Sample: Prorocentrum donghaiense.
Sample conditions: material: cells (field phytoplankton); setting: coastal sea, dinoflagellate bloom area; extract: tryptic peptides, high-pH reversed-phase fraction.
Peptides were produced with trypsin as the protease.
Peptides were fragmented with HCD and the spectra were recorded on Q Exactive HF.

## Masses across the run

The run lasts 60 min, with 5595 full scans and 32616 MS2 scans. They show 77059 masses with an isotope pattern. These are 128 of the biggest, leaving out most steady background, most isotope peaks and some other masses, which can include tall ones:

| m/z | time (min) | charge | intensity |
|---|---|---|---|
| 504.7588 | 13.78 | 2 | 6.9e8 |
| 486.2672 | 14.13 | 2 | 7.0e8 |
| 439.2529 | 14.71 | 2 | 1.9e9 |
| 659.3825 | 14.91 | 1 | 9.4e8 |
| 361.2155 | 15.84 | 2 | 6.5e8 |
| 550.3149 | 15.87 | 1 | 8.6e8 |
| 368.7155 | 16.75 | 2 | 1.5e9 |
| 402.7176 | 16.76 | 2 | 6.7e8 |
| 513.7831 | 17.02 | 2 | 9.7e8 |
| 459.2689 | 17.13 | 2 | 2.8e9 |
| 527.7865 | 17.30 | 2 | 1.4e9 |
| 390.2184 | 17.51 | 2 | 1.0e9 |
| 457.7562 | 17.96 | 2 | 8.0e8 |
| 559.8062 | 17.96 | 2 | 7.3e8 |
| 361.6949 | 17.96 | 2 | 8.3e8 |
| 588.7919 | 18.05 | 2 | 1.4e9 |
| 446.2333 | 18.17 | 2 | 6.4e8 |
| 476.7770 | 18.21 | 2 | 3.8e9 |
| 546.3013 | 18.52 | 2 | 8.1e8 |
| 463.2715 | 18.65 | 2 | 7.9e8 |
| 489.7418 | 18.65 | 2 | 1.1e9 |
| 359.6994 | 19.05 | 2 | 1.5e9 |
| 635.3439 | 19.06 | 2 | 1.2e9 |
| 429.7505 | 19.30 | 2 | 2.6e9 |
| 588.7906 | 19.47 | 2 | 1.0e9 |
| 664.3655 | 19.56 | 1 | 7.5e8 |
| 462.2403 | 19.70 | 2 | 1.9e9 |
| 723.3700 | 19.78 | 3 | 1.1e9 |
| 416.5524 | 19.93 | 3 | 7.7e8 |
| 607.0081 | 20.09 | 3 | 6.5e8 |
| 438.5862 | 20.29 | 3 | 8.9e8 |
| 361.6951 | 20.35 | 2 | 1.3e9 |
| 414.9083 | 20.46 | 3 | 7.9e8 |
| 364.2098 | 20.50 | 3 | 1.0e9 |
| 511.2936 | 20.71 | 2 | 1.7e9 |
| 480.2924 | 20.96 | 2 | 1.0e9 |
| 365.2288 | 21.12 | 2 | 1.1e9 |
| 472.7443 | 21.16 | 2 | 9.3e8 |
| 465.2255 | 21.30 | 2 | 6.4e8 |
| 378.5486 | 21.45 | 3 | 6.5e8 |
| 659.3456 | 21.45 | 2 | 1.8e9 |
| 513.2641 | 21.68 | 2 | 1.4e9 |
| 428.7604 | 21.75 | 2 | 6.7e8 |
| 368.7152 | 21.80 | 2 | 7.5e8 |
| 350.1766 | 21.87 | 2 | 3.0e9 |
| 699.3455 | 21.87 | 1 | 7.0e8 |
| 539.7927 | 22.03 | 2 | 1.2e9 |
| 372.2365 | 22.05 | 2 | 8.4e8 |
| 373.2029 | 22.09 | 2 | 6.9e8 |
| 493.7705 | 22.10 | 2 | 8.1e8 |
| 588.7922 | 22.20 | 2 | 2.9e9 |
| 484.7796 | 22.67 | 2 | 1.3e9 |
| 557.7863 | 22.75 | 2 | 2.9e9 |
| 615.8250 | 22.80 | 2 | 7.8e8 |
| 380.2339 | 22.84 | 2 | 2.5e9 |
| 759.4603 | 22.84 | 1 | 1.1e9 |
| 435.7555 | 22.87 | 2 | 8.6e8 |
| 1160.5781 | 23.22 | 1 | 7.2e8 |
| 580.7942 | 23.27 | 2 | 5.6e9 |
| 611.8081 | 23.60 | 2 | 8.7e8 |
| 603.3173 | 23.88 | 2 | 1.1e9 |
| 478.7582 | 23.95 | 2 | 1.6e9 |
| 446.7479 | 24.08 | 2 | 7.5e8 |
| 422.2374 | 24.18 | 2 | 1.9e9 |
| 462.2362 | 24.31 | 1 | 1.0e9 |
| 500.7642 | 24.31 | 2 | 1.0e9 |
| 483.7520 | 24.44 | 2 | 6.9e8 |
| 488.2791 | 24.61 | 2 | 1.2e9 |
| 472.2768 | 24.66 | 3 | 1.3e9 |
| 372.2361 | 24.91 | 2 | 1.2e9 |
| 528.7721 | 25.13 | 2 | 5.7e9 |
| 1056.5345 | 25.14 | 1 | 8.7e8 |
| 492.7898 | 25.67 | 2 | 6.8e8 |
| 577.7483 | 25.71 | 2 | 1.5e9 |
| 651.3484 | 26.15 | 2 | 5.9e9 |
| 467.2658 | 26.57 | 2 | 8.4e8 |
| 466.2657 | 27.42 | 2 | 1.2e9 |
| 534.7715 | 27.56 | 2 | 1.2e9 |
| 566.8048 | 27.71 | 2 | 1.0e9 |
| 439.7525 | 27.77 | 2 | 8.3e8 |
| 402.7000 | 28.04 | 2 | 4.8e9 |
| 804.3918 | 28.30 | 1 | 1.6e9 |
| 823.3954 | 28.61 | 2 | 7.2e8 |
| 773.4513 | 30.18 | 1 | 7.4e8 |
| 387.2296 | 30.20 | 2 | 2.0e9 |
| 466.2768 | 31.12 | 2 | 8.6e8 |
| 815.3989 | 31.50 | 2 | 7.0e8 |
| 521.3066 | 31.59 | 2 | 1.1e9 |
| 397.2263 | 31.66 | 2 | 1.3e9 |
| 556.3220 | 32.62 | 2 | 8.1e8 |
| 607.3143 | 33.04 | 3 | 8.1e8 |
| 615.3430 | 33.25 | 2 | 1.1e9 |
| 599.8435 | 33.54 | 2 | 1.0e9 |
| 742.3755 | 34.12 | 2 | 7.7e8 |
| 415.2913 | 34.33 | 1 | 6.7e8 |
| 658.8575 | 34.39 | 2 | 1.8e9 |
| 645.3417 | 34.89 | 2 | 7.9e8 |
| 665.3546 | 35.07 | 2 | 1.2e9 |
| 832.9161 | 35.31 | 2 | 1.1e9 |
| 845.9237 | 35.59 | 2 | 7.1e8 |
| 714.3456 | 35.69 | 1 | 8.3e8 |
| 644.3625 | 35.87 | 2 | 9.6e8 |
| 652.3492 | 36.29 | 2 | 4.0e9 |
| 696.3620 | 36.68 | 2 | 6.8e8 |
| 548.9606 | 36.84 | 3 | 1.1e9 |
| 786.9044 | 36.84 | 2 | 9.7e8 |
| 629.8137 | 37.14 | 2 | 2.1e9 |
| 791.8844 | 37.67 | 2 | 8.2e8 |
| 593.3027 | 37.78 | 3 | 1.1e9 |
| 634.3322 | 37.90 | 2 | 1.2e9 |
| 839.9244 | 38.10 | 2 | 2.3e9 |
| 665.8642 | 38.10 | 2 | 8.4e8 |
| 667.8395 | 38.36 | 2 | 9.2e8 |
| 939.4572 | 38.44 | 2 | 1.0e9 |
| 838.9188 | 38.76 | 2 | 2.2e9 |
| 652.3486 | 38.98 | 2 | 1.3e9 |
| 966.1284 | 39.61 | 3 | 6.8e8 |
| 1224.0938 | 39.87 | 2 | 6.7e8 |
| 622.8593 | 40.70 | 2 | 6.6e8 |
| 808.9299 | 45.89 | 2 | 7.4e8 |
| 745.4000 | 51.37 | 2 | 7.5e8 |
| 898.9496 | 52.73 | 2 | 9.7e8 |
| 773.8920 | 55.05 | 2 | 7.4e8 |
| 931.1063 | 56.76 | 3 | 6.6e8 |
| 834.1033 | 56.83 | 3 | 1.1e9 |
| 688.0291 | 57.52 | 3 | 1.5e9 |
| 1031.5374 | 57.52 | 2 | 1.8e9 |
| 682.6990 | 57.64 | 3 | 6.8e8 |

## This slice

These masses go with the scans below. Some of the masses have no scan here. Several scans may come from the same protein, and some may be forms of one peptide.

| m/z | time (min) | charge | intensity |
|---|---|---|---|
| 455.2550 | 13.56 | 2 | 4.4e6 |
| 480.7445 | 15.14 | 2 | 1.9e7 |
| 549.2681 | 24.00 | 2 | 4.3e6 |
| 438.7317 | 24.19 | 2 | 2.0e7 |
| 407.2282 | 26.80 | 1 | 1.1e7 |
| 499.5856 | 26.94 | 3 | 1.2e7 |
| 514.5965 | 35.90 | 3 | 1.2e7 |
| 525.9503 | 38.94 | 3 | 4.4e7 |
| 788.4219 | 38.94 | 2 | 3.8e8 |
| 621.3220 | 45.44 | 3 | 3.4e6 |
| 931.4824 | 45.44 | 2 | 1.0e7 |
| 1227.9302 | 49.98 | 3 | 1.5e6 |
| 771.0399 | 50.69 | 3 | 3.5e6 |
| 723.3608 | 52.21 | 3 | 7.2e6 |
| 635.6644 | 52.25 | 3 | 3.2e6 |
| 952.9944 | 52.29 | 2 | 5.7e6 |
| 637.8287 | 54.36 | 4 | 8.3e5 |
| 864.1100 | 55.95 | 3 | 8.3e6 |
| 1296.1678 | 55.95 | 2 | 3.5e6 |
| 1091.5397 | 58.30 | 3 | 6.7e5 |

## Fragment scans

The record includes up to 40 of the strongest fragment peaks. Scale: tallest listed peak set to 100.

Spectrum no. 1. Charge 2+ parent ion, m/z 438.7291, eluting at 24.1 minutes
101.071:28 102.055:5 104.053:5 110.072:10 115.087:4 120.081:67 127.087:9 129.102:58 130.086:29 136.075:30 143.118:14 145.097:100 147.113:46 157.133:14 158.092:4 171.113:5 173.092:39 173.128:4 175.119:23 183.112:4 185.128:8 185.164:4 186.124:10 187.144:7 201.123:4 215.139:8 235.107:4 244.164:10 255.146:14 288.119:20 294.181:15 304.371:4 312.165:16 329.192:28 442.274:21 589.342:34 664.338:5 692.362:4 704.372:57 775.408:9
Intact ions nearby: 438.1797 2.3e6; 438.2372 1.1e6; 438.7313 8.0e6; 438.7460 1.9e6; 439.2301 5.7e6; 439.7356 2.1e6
Hits: {"TADFLGPR": "90%"}
Peak labels:
mz,ion
145.097,a2
120.081,immonium F
704.372,y6
173.092,b2
589.342,y5
329.192,y3
175.119,y1
442.274,y4
288.119,b3
312.165,y3-NH3
255.146,y2-NH3
143.118,LG-CO internal
775.408,y7
171.113,LG internal
158.092,y1-NH3

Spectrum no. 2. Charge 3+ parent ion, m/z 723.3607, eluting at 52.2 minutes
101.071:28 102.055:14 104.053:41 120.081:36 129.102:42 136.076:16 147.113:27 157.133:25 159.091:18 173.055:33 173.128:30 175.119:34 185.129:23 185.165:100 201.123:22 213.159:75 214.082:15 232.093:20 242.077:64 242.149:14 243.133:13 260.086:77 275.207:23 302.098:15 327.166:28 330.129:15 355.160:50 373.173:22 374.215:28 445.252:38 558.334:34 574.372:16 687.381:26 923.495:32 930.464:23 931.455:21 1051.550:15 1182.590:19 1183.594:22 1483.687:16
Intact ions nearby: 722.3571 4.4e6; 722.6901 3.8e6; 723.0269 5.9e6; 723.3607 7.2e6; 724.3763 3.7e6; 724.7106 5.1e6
Hits: {"LAALEDFISM[Oxidation]QNEELAAQR as its M+3 isotope": "90%"}
Peak labels:
mz,ion
104.053,immonium M
445.252,y4
120.081,immonium F
558.334,y5
175.119,y1
374.215,y3
101.071,immonium Q
687.381,y6
157.133,a2
930.464,y8
185.129,b2
102.055,immonium E

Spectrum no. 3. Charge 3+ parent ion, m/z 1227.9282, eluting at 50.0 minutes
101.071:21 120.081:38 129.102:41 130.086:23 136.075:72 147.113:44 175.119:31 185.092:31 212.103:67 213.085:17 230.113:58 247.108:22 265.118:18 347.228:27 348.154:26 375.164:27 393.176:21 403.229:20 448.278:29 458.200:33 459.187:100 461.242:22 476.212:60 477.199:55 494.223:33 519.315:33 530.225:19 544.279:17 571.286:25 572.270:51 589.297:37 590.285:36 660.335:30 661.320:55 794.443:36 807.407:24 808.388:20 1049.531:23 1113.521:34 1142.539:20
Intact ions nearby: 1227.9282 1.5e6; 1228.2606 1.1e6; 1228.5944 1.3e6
Hits: {"QTYTIAFVEGSLSPNPITFKEEDGM[Oxidation]DFQATTVK as its M+1 isotope": "45%", "QTYTIAFVEGSLSPNPLTFKEEDGM[Oxidation]DFQATTVK as its M+1 isotope": "45%"}
Peak labels (top candidate):
mz,ion
136.075,immonium Y
212.103,b2-H2O
476.212,b4-H2O
230.113,b2
477.199,b4-NH3
661.320,b6-NH3
147.113,y1
129.102,y1-H2O
120.081,immonium F
589.297,b5-H2O
794.443,y7
590.285,b5-NH3
1113.521,y10
519.315,y5
494.223,b4
185.092,SP internal
660.335,b6-H2O
448.278,y4
347.228,y3
375.164,b3-H2O
807.407,b7-H2O
1049.531,y10-CH4SO
130.086,y1-NH3
247.108,TY-H2O internal
393.176,b3
101.071,a1
1142.539,y20^2
808.388,b7-NH3
265.118,TY internal
213.085,b2-NH3

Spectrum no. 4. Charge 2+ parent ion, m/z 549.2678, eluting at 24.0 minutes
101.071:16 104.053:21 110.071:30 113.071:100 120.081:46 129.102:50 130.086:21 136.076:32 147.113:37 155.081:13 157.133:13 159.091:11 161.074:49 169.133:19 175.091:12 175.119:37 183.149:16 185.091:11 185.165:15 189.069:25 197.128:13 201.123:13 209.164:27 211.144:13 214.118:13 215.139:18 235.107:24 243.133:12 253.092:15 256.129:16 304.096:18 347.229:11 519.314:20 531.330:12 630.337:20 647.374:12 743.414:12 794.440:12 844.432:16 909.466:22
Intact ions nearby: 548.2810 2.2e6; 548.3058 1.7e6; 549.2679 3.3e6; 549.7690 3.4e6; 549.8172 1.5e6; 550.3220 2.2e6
Hits: {"GMDFQATTVK": "99%"}
Peak labels:
mz,ion
129.102,y1-H2O
161.074,a2
120.081,immonium F
147.113,y1
189.069,b2
909.466,y8
104.053,immonium M
130.086,y1-NH3
519.314,y5
304.096,b3
101.071,immonium Q
647.374,y6
794.440,y7
347.229,y3

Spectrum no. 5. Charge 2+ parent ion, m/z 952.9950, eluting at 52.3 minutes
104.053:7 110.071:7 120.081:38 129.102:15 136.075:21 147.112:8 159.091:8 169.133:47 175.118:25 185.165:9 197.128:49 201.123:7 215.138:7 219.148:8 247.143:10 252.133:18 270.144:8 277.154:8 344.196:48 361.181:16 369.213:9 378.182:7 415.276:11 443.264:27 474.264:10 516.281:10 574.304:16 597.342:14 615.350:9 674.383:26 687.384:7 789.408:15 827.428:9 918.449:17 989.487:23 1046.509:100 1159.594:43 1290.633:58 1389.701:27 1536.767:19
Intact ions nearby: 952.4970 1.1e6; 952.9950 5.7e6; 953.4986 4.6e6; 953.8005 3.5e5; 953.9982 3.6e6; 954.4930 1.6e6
Hits: {"ATPVFVMLGAEDTVIGER": "99%"}
Peak labels:
mz,ion
1046.509,y10
1290.633,y12
197.128,PV internal
344.196,PVF internal
169.133,PV-CO internal
1159.594,y11
120.081,immonium F
1389.701,y13
443.264,PVFV internal
674.383,y6
175.118,y1
989.487,y9
1536.767,y14
252.133,b3-H2O
918.449,y8
574.304,PVFVM internal
361.181,y3
789.408,y7
597.342,b6-H2O
474.264,y4
516.281,b5
247.143,VF internal
369.213,b4
615.350,b6
270.144,b3
219.148,VF-CO internal
201.123,TV internal
378.182,FVM internal
687.384,PVFVML internal
104.053,immonium M

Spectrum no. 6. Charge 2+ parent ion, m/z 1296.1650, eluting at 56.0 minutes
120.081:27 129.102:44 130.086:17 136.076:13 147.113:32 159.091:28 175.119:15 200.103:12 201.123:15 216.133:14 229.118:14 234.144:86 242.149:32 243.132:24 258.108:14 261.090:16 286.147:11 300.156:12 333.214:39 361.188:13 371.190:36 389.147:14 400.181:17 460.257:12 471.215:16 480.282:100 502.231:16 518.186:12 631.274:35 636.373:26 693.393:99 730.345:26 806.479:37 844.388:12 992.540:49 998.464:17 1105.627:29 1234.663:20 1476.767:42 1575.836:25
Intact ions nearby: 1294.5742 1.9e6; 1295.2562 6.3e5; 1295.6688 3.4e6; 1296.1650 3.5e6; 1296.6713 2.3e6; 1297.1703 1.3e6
Hits: {"GAIEM[Oxidation]E[Methyl]VNK[Methyl]VNQELGEIGGVFVSK": "75%", "GAIE[Methyl]M[Oxidation]E[Methyl]VNKVNQELGEIGGVFVSK": "5%", "GAIE[Methyl]M[Oxidation]EVNK[Methyl]VNQELGEIGGVFVSK": "5%"}
Peak labels (top candidate):
mz,ion
480.282,y4
693.393,y7
234.144,y2
992.540,y10
129.102,y1-H2O
1476.767,y14
333.214,y3
806.479,y8
371.190,b4
242.149,b3
147.113,y1
1105.627,y11
120.081,immonium F
636.373,y6
1575.836,y15
243.132,IE internal
1234.663,y12
130.086,y1-NH3
216.133,y2-H2O
258.108,QE internal
361.188,GGVF internal
300.156,ELG internal

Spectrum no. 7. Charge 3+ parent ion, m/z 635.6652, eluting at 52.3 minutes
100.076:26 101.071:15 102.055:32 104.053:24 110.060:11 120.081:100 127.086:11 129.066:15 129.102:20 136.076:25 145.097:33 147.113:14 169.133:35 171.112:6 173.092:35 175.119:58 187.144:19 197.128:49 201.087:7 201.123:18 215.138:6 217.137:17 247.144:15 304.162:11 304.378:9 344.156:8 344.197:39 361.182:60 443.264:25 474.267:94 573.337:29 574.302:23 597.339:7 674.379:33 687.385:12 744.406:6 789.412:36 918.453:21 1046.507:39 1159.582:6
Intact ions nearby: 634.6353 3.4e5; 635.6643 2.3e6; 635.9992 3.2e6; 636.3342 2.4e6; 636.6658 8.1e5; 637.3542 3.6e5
The same neutral mass as scan 5, at another charge and at about the same time. The peaks in common include scan 5's y1, y3, y4, y6, y7, y8, y10 and y11.
Hits: {"ATPVFVMLGAEDTVIGER": "99%"}
Peak labels:
mz,ion
120.081,immonium F
474.267,y4
361.182,y3
175.119,y1
197.128,PV internal
344.197,PVF internal
1046.507,y10
789.412,y7
169.133,PV-CO internal
173.092,b2
145.097,a2
674.379,y6
102.055,immonium E
573.337,y5
443.264,PVFV internal
104.053,immonium M
574.302,PVFVM internal
918.453,y8
201.123,TV internal
247.144,VF internal
101.071,GA-CO internal
129.066,GA internal
687.385,PVFVML internal
304.162,y2
344.156,y3-NH3
201.087,AE internal
597.339,b6-H2O
171.112,LG internal
1159.582,y11

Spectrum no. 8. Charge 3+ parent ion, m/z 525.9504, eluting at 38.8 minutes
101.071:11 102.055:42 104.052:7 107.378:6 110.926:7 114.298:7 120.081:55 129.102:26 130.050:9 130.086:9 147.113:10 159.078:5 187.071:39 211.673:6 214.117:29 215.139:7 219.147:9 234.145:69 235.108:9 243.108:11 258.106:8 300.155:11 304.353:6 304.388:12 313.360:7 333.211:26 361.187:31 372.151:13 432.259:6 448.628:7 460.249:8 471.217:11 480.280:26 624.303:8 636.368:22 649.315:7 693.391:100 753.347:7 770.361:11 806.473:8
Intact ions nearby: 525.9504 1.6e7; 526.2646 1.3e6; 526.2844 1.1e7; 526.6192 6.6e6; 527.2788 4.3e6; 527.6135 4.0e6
Hits: {"VNQELGEIGGVFVSK": "99%"}
Peak labels:
mz,ion
693.391,y7
234.145,y2
120.081,immonium F
102.055,immonium E
187.071,GE internal
361.187,GGVF internal
214.117,b2
480.280,y4
333.211,y3
129.102,y1-H2O
636.368,y6
372.151,NQE internal
770.361,b7
471.217,b4
300.155,ELG internal
243.108,NQ internal
101.071,immonium Q
147.113,y1
130.086,y1-NH3
806.473,y8
258.106,QE internal

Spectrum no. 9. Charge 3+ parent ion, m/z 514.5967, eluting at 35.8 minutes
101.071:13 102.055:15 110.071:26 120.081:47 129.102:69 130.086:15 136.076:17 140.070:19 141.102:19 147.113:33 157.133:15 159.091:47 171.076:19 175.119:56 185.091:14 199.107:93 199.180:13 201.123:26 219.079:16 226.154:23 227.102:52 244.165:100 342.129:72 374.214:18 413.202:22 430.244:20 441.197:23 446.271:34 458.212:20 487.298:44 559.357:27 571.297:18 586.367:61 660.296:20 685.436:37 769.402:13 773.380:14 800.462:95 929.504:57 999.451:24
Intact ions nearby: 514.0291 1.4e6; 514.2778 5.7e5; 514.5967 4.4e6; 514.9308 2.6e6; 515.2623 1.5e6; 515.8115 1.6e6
Hits: {"IWRDPTLDDWPK": "99%"}
Peak labels:
mz,ion
244.165,y2
129.102,y1-H2O
159.091,immonium W
147.113,y1
226.154,y2-H2O
430.244,y3
458.212,WRD internal
660.296,y5
571.297,b4
130.086,y1-NH3
773.380,y6
769.402,b6

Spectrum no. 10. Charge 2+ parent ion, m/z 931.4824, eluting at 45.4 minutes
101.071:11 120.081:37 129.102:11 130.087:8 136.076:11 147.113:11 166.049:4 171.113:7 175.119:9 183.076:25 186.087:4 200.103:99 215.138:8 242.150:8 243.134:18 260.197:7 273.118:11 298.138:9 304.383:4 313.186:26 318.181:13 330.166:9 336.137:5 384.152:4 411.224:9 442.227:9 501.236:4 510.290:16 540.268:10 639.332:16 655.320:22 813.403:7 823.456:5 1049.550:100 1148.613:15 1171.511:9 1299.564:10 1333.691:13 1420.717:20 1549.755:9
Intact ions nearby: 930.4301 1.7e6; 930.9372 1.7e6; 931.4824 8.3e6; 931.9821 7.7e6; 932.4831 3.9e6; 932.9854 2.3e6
Hits: {"AQLESGQVPEAIESYLK": "99%"}
Peak labels:
mz,ion
1049.550,y9
200.103,b2
313.186,b3
183.076,b2-NH3
1420.717,y13
243.134,LE internal
510.290,y4
639.332,y5
1148.613,y10
1333.691,y12
147.113,y1
273.118,SGQ internal
136.076,immonium Y
101.071,immonium Q
129.102,y1-H2O
540.268,PEAIE internal
1549.755,y14
411.224,PEAI internal
298.138,PEA internal
442.227,b4
330.166,LES internal
242.150,QL internal
130.087,y1-NH3
215.138,LE-CO internal
813.403,b8
260.197,y2
823.456,y7
186.087,GQ internal

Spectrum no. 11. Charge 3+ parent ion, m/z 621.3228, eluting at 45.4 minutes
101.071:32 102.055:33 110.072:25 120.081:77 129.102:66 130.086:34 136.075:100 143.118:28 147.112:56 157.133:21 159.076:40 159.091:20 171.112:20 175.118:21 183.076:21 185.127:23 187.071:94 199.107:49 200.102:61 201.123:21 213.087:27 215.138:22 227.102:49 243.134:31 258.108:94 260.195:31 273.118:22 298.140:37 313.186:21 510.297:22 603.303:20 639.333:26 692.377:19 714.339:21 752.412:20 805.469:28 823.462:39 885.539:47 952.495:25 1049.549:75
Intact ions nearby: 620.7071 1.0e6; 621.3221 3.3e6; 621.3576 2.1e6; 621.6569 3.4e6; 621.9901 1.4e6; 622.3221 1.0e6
The same neutral mass as scan 10, in a different charge state and at about the same time. Shared peaks include that scan's b2, b3, y1, y2, y5 and y9.
Hits: {"AQLESGQVPEAIESYLK": "99%"}
Peak labels:
mz,ion
136.075,immonium Y
1049.549,y9
129.102,y1-H2O
200.102,b2
147.112,y1
298.140,PEA internal
130.086,y1-NH3
102.055,immonium E
101.071,immonium Q
260.195,y2
639.333,y5
952.495,y8
273.118,SGQ internal
183.076,b2-NH3
714.339,b7
313.186,b3
752.412,y6

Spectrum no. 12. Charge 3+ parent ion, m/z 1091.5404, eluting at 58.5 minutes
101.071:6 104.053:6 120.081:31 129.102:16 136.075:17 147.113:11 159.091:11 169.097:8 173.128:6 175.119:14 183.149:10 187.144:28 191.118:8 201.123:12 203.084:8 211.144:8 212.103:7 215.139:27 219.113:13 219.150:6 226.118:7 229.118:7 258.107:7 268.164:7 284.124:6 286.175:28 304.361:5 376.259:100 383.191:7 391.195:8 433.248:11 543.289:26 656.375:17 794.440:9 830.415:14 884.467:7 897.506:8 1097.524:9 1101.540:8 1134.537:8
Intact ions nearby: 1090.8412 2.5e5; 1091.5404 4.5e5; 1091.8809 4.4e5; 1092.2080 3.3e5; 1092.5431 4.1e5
Hits: {"TIAFVEGSLSPNPITFKEEDGMDFQATTVK": "30%", "TIAFVEGSLSPNPLTFKEEDGMDFQATTVK": "30%"}
Peak labels (top candidate):
mz,ion
120.081,immonium F
187.144,a2
286.175,b3
215.139,b2
129.102,y1-H2O
433.248,b4
147.113,y1
794.440,y7
1097.524,y10
1134.537,y20^2
268.164,b3-H2O
101.071,immonium Q
104.053,immonium M

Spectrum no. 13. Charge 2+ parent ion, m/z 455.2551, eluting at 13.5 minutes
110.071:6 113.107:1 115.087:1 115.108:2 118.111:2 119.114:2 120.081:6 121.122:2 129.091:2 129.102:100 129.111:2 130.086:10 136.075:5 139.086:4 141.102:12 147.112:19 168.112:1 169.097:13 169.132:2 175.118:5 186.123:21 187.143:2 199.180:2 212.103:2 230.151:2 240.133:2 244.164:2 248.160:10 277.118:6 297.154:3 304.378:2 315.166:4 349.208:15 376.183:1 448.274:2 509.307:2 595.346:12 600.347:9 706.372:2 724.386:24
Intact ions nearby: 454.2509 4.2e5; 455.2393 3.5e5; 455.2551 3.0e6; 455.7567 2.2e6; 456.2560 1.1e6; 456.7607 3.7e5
Hits: {"GKEFVTTK": "99%"}
Peak labels:
mz,ion
129.102,y1-H2O
724.386,y6
186.123,b2
147.112,y1
349.208,y3
169.097,b2-NH3
595.346,y5
130.086,y1-NH3
248.160,y2
277.118,EF internal
120.081,immonium F
315.166,b3
297.154,b3-H2O
448.274,y4
706.372,y6-H2O
230.151,y2-H2O
376.183,EFV internal
168.112,b2-H2O

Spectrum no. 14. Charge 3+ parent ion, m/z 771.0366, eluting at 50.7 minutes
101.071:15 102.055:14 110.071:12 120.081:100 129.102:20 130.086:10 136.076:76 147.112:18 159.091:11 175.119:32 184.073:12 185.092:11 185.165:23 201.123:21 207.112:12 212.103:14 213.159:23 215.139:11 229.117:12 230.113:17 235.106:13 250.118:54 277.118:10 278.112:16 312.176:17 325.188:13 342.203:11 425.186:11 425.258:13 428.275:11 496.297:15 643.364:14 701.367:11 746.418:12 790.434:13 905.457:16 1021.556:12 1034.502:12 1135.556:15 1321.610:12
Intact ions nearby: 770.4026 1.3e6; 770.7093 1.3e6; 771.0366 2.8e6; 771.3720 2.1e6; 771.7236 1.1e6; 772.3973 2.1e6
Hits: {"QTLLDYAGQDATEDFFALHR": "99%"}
Peak labels:
mz,ion
120.081,immonium F
136.076,immonium Y
175.119,y1
201.123,LD-CO internal
312.176,y2
230.113,b2
905.457,y7
1135.556,y9
496.297,y4
101.071,a1
212.103,b2-H2O
102.055,immonium E
643.364,y5
790.434,y6
425.258,y3
235.106,YA internal
325.188,b3-H2O
110.071,immonium H
1034.502,y8
1321.610,y11
229.117,LD internal
207.112,YA-CO internal
215.139,TL internal
342.203,LLD internal

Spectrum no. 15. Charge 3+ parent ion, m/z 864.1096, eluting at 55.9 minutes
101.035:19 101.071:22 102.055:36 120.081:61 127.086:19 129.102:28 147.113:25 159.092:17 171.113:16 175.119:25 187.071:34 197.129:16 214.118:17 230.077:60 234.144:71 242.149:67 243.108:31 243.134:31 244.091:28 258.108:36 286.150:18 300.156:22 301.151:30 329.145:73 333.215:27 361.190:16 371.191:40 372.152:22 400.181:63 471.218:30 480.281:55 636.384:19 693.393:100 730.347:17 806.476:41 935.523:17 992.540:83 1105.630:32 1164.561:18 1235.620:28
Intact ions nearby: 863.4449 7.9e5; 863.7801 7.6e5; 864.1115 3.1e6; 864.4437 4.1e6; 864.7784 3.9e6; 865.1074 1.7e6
Hits: none found

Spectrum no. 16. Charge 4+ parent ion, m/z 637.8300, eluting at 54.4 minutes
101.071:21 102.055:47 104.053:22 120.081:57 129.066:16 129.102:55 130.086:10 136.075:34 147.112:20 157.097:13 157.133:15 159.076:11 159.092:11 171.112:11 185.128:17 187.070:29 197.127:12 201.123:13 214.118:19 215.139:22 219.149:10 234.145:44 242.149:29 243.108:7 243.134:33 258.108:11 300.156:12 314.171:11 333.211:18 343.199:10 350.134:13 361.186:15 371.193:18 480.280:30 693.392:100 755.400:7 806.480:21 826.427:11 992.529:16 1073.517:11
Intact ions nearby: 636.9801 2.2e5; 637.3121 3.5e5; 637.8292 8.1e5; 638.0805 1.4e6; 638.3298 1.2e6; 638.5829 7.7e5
Hits: {"GAIEMEVNKVN[Deamidated]QELGEIGGVFVSK": "35%", "GAIEMEVN[Deamidated]KVNQELGEIGGVFVSK": "30%", "GAIEMEVNKVNQ[Deamidated]ELGEIGGVFVSK": "15%", "GAIEMEVNKVNQELGEIGGVFVSK as its M+1 isotope": "5%"}
Peak labels (top candidate):
mz,ion
693.392,y7
120.081,immonium F
129.102,y1-H2O
102.055,immonium E
234.145,y2
243.134,IE internal
480.280,y4
242.149,b3
187.070,GE internal
215.139,IE-CO internal
104.053,immonium M
101.071,a2
806.480,y8
147.112,y1
214.118,VN internal
333.211,y3
371.193,b4
185.128,AI internal
992.529,y10
129.066,b2
361.186,GGVF internal
157.133,AI-CO internal
157.097,GV internal
300.156,ELG internal
159.076,GE-CO internal
171.112,LG internal
314.171,AIE internal
258.108,QE internal
130.086,y1-NH3
343.199,a4

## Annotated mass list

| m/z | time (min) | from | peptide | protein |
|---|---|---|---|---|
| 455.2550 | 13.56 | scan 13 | GKEFVTTK | Uncharacterized protein (A0ABN9PTQ1) |
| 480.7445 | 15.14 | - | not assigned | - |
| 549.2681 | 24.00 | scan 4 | GMDFQATTVK | Uncharacterized protein (A0ABN9PTQ1) |
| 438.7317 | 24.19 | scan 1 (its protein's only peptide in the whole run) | TADFLGPR | ATP-grasp domain-containing protein (A0ABN9PN23) (rests on one peptide) |
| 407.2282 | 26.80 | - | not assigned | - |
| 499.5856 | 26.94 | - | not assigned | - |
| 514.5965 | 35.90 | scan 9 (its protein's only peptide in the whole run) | IWRDPTLDDWPK | RRM domain-containing protein (A0ABN9Q2D4) (rests on one peptide) |
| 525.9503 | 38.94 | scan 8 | VNQELGEIGGVFVSK | Uncharacterized protein (A0ABN9PTQ1) |
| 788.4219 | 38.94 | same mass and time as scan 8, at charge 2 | VNQELGEIGGVFVSK | Uncharacterized protein (A0ABN9PTQ1) |
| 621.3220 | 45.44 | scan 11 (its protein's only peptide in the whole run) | AQLESGQVPEAIESYLK | Coatomer subunit epsilon (A0ABN9U2N1) (rests on one peptide) |
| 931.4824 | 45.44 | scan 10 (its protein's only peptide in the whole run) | AQLESGQVPEAIESYLK | Coatomer subunit epsilon (A0ABN9U2N1) (rests on one peptide) |
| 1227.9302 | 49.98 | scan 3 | QTYTIAFVEGSLSPNPITFKEEDGM[Oxidation]DFQATTVK as its M+1 isotope (I or L uncertain) | Uncharacterized protein (A0ABN9PTQ1) |
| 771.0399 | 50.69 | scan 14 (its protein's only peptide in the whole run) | QTLLDYAGQDATEDFFALHR | Cytochrome b5 heme-binding domain-containing protein (A0ABN9PV30) (rests on one peptide) |
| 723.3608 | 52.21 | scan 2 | LAALEDFISM[Oxidation]QNEELAAQR as its M+3 isotope | - |
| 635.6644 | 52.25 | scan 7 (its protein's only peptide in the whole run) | ATPVFVMLGAEDTVIGER | 1-alkyl-2-acetylglycerophosphocholine esterase (A0ABN9T4F3) (rests on one peptide) |
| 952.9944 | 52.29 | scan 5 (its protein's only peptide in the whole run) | ATPVFVMLGAEDTVIGER | 1-alkyl-2-acetylglycerophosphocholine esterase (A0ABN9T4F3) (rests on one peptide) |
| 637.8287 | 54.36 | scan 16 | GAIEMEVNKVN[Deamidated]QELGEIGGVFVSK (modification uncertain) | Uncharacterized protein (A0ABN9PTQ1) |
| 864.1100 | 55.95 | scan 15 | not assigned | - |
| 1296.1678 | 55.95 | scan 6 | GAIEM[Oxidation]E[Methyl]VNK[Methyl]VNQELGEIGGVFVSK (site uncertain) | Uncharacterized protein (A0ABN9PTQ1) |
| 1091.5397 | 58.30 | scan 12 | TIAFVEGSLSPNPITFKEEDGMDFQATTVK (only a guess) | Uncharacterized protein (A0ABN9PTQ1), if the peptide is right |

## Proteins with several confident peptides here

- Scans 3, 4, 6, 8, 13 and 16: 5 peptides of Uncharacterized protein (PCOR1329_LOCUS5913, A0ABN9PTQ1, Prorocentrum cordatum). These scans cover residues 139-146, 151-183 and 273-296 of its 642 residues. Scan 12 may belong here too.